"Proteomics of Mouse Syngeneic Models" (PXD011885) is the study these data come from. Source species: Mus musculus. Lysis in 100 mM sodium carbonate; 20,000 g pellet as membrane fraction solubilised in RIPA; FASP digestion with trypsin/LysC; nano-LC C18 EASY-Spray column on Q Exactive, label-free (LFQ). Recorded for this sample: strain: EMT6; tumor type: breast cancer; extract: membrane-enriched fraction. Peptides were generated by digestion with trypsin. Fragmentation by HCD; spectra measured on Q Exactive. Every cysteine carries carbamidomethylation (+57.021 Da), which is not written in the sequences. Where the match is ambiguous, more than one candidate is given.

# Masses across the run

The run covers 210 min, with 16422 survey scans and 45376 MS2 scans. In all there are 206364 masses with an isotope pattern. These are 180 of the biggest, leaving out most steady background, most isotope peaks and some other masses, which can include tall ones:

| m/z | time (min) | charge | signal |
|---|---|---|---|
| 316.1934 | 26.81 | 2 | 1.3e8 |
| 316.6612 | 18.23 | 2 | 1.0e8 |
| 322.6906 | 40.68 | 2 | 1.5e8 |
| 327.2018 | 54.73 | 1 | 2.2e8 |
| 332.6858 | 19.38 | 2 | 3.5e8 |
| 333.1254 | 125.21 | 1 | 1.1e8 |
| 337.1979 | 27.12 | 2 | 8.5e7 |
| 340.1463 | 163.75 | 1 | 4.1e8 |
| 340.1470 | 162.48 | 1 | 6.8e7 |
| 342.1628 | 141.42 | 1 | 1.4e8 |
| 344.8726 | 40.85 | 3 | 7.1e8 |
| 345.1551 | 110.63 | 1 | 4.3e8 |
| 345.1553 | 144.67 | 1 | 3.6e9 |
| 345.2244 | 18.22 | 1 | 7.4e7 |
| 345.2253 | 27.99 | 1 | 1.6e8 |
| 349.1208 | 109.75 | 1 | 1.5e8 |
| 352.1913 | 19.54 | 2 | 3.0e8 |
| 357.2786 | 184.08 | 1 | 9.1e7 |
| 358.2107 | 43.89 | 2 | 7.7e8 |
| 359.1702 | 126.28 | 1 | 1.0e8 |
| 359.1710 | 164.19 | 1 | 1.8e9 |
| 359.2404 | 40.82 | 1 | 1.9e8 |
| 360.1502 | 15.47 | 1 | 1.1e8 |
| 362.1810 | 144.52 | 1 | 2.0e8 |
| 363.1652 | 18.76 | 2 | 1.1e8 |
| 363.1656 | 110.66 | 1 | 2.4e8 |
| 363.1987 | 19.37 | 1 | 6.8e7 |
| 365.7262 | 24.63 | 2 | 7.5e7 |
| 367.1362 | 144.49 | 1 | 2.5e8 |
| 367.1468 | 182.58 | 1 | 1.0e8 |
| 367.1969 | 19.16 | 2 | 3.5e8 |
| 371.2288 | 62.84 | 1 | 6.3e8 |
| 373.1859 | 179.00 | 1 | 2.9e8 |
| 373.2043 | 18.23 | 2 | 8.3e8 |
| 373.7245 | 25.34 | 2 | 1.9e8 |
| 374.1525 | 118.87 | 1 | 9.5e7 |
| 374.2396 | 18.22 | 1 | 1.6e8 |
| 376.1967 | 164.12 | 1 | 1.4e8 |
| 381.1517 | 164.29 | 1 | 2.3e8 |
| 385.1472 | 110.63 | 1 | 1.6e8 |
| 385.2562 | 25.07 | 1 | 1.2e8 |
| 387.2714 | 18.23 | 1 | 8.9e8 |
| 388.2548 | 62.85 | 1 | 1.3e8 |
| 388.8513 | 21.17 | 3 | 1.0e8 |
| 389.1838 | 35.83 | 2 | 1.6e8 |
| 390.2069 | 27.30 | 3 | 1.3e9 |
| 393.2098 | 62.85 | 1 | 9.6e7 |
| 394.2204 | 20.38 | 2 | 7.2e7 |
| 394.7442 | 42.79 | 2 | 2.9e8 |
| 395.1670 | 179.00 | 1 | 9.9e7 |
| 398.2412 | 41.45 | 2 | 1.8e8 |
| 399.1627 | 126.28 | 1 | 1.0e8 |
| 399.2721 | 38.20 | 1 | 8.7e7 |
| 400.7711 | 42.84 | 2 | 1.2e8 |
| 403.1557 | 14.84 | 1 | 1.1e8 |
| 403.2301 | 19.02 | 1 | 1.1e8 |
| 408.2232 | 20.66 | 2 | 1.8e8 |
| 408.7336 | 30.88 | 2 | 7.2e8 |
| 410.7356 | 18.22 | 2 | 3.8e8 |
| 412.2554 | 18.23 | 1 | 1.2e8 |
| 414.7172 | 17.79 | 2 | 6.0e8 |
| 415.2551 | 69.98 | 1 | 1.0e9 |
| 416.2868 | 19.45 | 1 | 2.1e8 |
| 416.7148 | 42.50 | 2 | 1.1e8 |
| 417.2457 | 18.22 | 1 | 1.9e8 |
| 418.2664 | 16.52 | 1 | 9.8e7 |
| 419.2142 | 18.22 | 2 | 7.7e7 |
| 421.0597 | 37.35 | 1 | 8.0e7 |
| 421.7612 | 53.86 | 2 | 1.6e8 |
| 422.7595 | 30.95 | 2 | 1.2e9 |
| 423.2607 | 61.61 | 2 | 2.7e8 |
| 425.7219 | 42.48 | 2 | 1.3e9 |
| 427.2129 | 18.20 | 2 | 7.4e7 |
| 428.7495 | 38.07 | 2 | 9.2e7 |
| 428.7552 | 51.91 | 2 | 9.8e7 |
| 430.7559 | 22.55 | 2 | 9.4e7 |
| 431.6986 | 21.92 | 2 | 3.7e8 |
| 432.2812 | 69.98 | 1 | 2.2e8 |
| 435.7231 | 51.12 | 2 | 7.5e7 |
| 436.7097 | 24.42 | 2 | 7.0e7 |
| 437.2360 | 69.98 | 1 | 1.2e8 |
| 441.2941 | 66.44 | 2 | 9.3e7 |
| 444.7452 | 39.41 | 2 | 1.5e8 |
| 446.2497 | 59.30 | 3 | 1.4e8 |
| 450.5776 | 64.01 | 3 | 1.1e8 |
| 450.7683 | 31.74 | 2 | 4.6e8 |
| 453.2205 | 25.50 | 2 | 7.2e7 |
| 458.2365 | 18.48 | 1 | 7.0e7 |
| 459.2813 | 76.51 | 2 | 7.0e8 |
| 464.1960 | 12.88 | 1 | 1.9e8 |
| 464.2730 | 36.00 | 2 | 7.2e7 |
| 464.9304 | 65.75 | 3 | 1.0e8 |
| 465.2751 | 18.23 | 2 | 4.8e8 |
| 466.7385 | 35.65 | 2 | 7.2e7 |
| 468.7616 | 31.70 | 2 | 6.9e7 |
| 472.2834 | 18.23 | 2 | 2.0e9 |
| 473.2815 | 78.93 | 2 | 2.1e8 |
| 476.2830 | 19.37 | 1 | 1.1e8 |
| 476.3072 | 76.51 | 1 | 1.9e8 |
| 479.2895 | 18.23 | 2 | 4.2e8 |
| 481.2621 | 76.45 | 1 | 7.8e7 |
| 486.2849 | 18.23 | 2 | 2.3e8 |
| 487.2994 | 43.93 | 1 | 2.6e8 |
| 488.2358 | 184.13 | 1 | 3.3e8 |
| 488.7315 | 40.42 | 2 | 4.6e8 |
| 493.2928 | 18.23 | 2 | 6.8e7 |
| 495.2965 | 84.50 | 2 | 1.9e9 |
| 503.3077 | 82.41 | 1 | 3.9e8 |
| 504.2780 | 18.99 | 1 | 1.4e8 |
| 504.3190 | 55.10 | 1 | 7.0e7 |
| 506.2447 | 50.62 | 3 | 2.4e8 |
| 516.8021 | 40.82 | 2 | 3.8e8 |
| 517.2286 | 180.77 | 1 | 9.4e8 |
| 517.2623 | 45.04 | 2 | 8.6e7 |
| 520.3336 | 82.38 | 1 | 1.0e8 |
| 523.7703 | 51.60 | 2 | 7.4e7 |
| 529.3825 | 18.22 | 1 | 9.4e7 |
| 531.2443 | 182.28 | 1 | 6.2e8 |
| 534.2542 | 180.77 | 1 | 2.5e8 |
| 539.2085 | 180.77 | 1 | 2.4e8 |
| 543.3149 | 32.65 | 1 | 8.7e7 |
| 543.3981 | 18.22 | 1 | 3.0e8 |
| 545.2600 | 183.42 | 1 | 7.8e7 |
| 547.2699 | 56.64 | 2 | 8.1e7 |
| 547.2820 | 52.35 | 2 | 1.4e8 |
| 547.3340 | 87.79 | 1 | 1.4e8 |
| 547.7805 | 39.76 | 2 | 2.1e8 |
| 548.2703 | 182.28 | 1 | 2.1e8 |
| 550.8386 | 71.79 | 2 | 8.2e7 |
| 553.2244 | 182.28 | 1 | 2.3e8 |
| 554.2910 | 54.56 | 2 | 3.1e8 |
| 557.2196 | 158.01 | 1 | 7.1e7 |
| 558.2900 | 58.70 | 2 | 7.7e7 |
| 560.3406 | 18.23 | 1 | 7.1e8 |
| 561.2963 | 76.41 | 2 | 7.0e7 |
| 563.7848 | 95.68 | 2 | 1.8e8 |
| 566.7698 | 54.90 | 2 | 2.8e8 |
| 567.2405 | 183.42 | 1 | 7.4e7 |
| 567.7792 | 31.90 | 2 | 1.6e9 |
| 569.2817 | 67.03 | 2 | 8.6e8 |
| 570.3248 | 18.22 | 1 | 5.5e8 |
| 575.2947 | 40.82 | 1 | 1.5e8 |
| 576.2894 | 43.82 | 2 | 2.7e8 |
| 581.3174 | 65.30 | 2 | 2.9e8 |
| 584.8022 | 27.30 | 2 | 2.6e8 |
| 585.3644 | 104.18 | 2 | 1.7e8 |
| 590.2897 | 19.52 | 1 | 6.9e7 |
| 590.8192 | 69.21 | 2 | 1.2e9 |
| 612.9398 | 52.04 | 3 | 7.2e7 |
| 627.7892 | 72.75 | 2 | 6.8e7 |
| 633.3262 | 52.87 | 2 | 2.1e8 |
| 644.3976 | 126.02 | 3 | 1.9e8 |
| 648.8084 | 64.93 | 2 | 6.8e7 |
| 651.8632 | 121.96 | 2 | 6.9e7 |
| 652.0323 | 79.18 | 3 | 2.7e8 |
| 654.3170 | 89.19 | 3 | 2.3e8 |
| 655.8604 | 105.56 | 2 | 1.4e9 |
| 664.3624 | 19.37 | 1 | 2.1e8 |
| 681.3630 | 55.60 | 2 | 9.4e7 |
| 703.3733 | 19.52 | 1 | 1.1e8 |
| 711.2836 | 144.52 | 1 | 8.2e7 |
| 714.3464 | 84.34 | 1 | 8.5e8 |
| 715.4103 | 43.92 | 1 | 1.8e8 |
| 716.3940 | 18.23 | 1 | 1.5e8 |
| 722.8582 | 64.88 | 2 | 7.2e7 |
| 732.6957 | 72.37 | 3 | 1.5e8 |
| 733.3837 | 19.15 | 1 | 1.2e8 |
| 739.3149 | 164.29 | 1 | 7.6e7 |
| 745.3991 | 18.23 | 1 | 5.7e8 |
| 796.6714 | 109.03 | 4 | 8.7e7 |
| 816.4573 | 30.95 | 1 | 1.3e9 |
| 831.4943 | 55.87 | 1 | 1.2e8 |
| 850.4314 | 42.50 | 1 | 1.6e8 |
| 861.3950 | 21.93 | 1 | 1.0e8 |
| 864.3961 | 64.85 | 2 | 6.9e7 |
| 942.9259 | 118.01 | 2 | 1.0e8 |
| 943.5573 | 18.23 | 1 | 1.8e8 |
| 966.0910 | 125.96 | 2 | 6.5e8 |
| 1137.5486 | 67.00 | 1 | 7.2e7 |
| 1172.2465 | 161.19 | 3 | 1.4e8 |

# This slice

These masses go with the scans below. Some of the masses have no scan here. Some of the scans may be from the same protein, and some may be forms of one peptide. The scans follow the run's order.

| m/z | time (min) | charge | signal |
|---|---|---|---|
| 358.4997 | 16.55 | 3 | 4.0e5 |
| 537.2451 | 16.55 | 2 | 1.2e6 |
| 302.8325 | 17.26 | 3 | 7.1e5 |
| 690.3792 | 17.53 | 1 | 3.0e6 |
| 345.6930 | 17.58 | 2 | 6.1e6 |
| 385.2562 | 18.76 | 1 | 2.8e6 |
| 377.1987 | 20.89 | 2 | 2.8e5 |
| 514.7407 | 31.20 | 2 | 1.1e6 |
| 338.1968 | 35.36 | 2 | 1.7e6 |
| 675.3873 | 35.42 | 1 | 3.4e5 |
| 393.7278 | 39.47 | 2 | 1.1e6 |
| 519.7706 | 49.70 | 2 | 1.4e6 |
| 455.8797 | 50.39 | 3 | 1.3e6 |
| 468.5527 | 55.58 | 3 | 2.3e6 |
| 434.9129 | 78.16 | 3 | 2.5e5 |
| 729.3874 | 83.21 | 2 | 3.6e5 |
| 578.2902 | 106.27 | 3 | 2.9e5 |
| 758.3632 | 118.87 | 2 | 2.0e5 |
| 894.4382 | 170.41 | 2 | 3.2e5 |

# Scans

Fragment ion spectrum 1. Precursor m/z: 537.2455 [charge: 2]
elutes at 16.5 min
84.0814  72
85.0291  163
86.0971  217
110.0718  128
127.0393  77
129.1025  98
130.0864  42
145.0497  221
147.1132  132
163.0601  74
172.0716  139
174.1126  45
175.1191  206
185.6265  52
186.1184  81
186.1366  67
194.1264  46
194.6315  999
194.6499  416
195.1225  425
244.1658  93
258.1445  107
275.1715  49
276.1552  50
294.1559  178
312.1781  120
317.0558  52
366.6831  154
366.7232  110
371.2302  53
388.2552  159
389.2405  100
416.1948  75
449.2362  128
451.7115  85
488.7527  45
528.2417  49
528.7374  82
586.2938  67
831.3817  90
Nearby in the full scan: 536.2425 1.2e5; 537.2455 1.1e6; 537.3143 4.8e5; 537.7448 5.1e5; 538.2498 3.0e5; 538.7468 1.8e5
Likeliest peptide: GNAGGMHHHR
Confidence: near certain
Assigned peaks:
  175.1191 y1
  172.0716 b2
  110.0718 imm(H)
  449.2362 y3
  312.1781 y2
  831.3817 y7
  451.7115 y8^2
  416.1948 y7^2
  586.2938 y4
  528.2417 parent-H2O^2

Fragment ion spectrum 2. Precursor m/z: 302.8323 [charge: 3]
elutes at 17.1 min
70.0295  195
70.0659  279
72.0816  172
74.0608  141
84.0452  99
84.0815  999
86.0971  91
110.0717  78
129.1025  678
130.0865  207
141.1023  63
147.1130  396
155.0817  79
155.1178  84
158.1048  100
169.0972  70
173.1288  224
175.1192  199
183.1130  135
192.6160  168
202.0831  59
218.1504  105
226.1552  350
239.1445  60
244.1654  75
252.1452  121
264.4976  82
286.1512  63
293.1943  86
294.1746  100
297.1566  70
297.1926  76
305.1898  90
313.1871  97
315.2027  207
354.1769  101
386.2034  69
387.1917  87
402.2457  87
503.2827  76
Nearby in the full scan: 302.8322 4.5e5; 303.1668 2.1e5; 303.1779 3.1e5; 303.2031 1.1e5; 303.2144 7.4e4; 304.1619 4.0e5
Likeliest peptide: KAPKS(+79.97)PAK
Confidence: near certain
Assigned peaks:
  84.0815 imm(K-NH3)
  129.1025 y1-H2O
  147.1130 y1
  70.0659 imm(P)
  130.0865 y1-NH3
  315.2027 y3
  192.6160 y4-H3PO4^2
  74.0608 y1^2
  183.1130 b2-NH3
  218.1504 y2
  354.1769 y6^2
  158.1048 y3^2
  305.1898 y6-H3PO4^2
  297.1926 b3
  297.1566 parent-NH3^3

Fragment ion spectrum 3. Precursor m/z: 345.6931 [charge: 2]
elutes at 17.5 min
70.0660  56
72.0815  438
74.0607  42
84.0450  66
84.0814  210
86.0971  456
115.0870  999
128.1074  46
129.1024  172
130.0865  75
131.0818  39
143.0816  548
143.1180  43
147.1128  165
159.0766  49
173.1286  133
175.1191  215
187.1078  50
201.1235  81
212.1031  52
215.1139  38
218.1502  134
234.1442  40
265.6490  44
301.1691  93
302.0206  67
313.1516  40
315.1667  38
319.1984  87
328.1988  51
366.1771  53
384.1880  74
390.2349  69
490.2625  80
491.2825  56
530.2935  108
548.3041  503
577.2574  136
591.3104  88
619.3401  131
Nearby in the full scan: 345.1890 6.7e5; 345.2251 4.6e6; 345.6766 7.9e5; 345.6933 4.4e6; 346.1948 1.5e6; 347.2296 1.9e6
Likeliest peptide: AAGTATAK
Confidence: near certain
Assigned peaks:
  115.0870 a2
  143.0816 b2
  548.3041 y6
  84.0814 imm(K-NH3)
  129.1024 y1-H2O
  147.1128 y1
  218.1502 y2
  619.3401 y7
  530.2935 y6-H2O
  301.1691 y7-H2O^2
  319.1984 y3
  201.1235 y2-NH3
  130.0865 y1-NH3
  390.2349 y4
  491.2825 y5
  187.1078 y4-NH3^2
  159.0766 int(GT)
  265.6490 y6-H2O^2
  74.0607 imm(T)
  131.0818 int(GT-CO)

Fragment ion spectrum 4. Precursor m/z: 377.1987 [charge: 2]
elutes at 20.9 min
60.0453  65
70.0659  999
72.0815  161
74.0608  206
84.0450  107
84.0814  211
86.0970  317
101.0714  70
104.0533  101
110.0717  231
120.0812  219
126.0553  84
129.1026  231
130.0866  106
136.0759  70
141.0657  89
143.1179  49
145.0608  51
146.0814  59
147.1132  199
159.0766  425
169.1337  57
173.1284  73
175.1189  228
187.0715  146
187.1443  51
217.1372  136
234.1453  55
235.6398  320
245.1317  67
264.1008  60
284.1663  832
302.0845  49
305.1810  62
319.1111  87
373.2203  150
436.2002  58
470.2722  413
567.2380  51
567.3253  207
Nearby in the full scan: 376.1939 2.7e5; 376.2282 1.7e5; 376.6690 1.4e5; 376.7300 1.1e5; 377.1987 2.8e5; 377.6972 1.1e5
Likeliest peptide: DAPPPTR
Confidence: very likely
Assigned peaks:
  70.0659 imm(P)
  284.1663 y5^2
  159.0766 a2
  470.2722 y4
  235.6398 y4^2
  175.1189 y1
  567.3253 y5
  74.0608 imm(T)
  373.2203 y3
  187.0715 b2

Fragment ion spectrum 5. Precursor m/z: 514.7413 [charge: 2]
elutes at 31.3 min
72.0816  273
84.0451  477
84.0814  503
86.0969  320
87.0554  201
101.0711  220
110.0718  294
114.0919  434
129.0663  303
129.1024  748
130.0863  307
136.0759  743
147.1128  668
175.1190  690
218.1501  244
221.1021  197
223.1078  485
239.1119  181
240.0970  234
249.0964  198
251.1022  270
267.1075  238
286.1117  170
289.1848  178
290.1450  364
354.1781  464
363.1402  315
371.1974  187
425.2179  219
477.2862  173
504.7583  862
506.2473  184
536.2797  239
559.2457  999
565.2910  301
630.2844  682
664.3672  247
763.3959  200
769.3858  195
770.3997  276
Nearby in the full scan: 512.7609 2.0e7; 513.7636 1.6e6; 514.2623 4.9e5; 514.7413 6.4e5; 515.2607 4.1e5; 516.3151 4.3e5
Likeliest peptide: GGNGLAPGDDR
Confidence: near certain
Assigned peaks:
  559.2457 y5
  175.1190 y1
  630.2844 y6
  290.1450 y2
  86.0969 imm(L/I)
  87.0554 a2
  286.1117 b4

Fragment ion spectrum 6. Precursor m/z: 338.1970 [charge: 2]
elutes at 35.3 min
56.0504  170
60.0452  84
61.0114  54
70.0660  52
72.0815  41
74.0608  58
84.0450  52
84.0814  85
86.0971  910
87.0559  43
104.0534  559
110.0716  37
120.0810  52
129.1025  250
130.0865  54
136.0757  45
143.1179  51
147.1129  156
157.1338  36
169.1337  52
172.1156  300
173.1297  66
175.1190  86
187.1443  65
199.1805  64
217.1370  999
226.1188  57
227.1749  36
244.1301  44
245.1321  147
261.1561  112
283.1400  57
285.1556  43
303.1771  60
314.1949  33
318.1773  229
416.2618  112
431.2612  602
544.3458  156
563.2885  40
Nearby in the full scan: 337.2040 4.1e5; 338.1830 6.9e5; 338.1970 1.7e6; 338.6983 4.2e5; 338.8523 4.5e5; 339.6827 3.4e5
Likeliest peptide: MLGGLGK
Confidence: very likely
Assigned peaks:
  217.1370 a2
  86.0971 imm(L/I)
  431.2612 y5
  104.0534 imm(M)
  129.1025 y1-H2O
  147.1129 y1
  544.3458 y6
  245.1321 b2
  84.0814 imm(K-NH3)
  130.0865 y1-NH3
  285.1556 int(GGLG)

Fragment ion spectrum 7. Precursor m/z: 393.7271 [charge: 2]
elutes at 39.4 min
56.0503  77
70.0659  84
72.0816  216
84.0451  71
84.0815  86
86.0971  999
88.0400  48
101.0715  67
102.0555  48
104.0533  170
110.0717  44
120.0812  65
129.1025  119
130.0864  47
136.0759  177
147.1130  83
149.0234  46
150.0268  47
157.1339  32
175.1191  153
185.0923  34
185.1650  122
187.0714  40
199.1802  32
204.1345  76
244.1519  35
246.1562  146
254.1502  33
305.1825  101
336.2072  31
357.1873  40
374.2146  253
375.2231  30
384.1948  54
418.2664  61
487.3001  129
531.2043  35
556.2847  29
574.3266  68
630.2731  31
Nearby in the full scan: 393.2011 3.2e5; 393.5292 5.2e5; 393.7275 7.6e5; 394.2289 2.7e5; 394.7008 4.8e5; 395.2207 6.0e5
Likeliest peptide: EGLIQAR
Confidence: near certain
Assigned peaks:
  86.0971 imm(L/I)
  374.2146 y3
  175.1191 y1
  246.1562 y2
  487.3001 y4
  84.0451 imm(E-H2O)
  101.0715 imm(Q)
  102.0555 a1
  187.0714 b2
  357.1873 y3-NH3
  244.1519 y4^2

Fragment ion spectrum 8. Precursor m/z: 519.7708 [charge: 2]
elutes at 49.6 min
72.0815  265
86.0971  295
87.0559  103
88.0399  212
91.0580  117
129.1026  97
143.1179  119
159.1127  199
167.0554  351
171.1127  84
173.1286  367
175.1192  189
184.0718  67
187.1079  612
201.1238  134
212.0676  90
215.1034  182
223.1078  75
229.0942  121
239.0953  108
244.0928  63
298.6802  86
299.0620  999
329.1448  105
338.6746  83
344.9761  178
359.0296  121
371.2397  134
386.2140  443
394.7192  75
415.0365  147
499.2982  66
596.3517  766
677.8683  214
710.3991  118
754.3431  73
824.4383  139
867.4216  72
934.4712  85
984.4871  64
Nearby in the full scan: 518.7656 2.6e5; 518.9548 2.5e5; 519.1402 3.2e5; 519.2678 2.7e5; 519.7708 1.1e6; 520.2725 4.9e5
Likeliest peptide: DVNNPLPNR
Confidence: near certain
Assigned peaks:
  596.3517 y5
  187.1079 a2
  386.2140 y3
  86.0971 imm(L/I)
  72.0815 imm(V)
  88.0399 a1
  175.1192 y1
  215.1034 b2
  824.4383 y7
  229.0942 int(NN)
  710.3991 y6
  329.1448 b3
  87.0559 imm(N)
  298.6802 y5^2
  499.2982 y4

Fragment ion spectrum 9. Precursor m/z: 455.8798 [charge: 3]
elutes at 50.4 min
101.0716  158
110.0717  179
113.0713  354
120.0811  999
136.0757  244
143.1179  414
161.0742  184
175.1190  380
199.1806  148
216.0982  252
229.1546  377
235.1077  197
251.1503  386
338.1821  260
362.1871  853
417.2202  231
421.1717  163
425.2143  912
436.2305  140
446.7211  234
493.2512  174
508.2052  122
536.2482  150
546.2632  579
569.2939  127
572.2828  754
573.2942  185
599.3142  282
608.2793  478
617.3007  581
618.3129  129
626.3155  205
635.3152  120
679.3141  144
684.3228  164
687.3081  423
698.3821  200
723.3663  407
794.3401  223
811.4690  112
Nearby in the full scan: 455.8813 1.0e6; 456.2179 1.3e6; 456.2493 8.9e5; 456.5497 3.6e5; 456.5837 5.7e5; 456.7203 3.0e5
Likeliest peptide: LHGGAGDADFSYR
Confidence: near certain
Assigned peaks:
  120.0811 imm(F)
  425.2143 y3
  572.2828 y4
  608.2793 b7
  687.3081 y5
  251.1503 b2
  175.1190 y1
  338.1821 y2
  136.0757 imm(Y)
  794.3401 b9
  235.1077 int(FS)
  110.0717 imm(H)
  493.2512 b6
  421.1717 int(ADFS)
  679.3141 b8
  436.2305 b5

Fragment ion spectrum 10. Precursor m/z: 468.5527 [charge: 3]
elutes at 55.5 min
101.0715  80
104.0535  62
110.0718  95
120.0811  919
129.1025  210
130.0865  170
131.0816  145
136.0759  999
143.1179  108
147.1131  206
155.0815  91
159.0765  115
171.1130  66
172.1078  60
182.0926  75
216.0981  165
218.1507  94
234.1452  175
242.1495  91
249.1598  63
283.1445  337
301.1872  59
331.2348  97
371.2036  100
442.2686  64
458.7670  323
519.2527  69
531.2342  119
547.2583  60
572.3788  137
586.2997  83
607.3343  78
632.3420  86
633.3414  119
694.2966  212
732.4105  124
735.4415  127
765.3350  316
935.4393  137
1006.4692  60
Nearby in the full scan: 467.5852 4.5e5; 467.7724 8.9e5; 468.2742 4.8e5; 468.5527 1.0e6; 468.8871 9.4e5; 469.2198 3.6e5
Likeliest peptide: FYSAGLAYCHSK
Confidence: near certain
Assigned peaks:
  136.0759 imm(Y)
  120.0811 imm(F)
  283.1445 a2
  765.3350 y6
  694.2966 y5
  129.1025 y1-H2O
  147.1131 y1
  234.1452 y2
  130.0865 y1-NH3
  216.0981 int(SAG)
  131.0816 int(SA-CO)
  935.4393 y8
  531.2342 y4
  159.0765 int(SA)
  143.1179 int(GL-CO)
  371.2036 y3
  110.0718 imm(H)
  242.1495 int(AGL)
  171.1130 int(GL)
  1006.4692 y9
  547.2583 y10^2

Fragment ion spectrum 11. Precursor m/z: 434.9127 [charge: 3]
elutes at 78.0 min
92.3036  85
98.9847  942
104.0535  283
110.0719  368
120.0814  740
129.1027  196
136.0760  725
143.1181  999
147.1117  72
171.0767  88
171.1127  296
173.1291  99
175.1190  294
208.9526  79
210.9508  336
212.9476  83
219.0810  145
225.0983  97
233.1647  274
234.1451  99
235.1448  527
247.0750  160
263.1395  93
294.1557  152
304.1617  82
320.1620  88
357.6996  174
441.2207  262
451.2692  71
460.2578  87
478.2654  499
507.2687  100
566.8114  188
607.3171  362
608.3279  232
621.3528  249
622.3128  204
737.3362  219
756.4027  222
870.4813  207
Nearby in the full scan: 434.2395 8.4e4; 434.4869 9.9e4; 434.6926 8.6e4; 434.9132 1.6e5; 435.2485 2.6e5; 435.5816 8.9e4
Likeliest peptide: AVYVGVHVPFSK
Confidence: near certain
Assigned peaks:
  143.1181 a2
  120.0814 imm(F)
  136.0760 imm(Y)
  235.1448 int(VY-CO)
  478.2654 y4
  110.0719 imm(H)
  171.1127 b2
  870.4813 y8
  129.1027 y1-H2O
  566.8114 y10^2
  357.6996 y6^2
  294.1557 int(GVH)
  234.1451 y2
  263.1395 int(VY)
  320.1620 int(YVG)
  460.2578 y4-H2O
  147.1117 y1

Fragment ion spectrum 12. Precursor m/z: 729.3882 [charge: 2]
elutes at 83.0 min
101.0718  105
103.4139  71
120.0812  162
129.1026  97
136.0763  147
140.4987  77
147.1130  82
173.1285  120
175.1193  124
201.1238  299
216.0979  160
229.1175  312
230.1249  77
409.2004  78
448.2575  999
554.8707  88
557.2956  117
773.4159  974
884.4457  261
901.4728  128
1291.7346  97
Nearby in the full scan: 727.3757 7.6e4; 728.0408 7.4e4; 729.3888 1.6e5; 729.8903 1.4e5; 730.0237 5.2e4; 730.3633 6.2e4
Likeliest peptide: VETNLQPEVPGFK
Confidence: very likely
Assigned peaks:
  448.2575 y4
  773.4159 y7
  229.1175 b2
  201.1238 a2
  884.4457 y8-NH3
  120.0812 imm(F)
  216.0979 int(TN)
  901.4728 y8
  557.2956 b5
  101.0718 imm(Q)
  129.1026 y1-H2O
  147.1130 y1

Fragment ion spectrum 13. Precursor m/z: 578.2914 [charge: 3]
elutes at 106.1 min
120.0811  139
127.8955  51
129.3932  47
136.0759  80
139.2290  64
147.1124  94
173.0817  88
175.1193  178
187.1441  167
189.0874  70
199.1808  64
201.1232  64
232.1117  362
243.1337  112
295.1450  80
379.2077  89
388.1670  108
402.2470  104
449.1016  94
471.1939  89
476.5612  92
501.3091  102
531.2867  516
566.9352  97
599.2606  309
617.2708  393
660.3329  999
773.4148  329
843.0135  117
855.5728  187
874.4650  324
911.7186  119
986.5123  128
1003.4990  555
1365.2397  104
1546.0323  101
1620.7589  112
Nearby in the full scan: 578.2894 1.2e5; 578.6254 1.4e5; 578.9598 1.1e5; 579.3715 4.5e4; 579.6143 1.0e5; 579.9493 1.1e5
Likeliest peptide: CVQQTIETIEENIR
Confidence: near certain
Assigned peaks:
  660.3329 y5
  1003.4990 y8
  531.2867 y4
  617.2708 b5
  232.1117 a2
  773.4148 y6
  874.4650 y7
  599.2606 b5-H2O
  175.1193 y1
  243.1337 int(IE)
  388.1670 b3
  402.2470 y3

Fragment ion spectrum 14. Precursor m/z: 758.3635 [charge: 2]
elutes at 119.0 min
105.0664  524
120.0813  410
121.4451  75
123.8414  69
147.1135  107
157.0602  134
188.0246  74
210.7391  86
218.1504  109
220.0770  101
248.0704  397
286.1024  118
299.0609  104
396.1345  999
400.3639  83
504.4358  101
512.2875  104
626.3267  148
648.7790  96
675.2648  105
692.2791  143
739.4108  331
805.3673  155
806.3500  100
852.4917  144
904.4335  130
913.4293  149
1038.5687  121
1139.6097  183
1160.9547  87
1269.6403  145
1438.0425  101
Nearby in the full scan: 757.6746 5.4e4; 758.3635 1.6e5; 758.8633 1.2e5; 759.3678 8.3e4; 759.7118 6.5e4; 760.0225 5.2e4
Likeliest peptide: SCETDALINFFAK
Confidence: near certain
Assigned peaks:
  120.0813 imm(F)
  248.0704 b2
  739.4108 y6
  1139.6097 y10
  626.3267 y5
  852.4917 y7
  1038.5687 y9
  218.1504 y2
  147.1135 y1
  512.2875 y4
  220.0770 a2

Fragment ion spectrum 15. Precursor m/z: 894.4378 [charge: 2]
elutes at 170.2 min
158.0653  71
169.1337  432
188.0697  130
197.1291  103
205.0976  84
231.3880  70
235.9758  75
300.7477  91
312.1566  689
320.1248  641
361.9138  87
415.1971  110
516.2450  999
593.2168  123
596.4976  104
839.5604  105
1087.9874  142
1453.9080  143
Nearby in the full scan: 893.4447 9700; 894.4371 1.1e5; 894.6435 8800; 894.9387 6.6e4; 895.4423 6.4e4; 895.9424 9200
Likeliest peptide: LWDVSCDLLGLPVDW
Confidence: very likely
Assigned peaks:
  516.2450 y4
  312.1566 int(PVD)
  320.1248 y2
  169.1337 int(PV-CO)
  415.1971 b3
  197.1291 int(PV)
  205.0976 y1

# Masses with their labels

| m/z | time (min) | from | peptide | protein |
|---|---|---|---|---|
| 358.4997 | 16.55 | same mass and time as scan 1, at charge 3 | GNAGGMHHHR | Rpl27a |
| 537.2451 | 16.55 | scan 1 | GNAGGMHHHR | Rpl27a |
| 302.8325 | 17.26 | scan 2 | KAPKS(+79.97)PAK | H1-4 |
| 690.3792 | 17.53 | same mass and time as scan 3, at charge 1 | AAGTATAK | H1-4 |
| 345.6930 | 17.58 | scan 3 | AAGTATAK | H1-4 |
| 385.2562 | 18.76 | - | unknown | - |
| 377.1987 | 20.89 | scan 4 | DAPPPTR | Snrnp70 |
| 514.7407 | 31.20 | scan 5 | GGNGLAPGDDR | Galnt7 |
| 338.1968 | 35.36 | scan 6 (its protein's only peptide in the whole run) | MLGGLGK | Fam25a (rests on one peptide) |
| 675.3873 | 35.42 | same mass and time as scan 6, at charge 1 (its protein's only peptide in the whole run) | MLGGLGK | Fam25a (rests on one peptide) |
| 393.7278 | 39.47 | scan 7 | EGLIQAR | Galnt7 (or a close relative) |
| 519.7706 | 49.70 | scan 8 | DVNNPLPNR | Galnt7 |
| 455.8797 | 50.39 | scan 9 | LHGGAGDADFSYR | Clcc1 |
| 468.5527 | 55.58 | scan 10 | FYSAGLAYCHSK | Rdh11 |
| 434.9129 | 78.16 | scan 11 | AVYVGVHVPFSK | Slc4a7 |
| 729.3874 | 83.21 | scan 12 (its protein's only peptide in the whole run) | VETNLQPEVPGFK | Nol11 (rests on one peptide) |
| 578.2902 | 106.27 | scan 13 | CVQQTIETIEENIR | Erap1 |
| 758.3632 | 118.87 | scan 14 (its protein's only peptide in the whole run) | SCETDALINFFAK | Sec24d (rests on one peptide) |
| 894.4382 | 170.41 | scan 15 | LWDVSCDLLGLPVDW | Rdh11 |

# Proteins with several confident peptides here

- Scans 2 and 3: 2 peptides of Histone H1.4 (H1-4, P43274). These scans cover residues 141-148 and 183-190 of its 219 residues.
- Scans 5, 7 and 8: 3 peptides of N-acetylgalactosaminyltransferase 7 (Galnt7, Q80VA0). These scans cover residues 46-65 and 278-284 of its 657 residues. 1 of the peptides could also come from a close relative.
- Scans 10 and 15: 2 peptides of Retinol dehydrogenase 11 (Rdh11, Q9QYF1). These scans cover residues 192-203 and 302-316 of its 316 residues.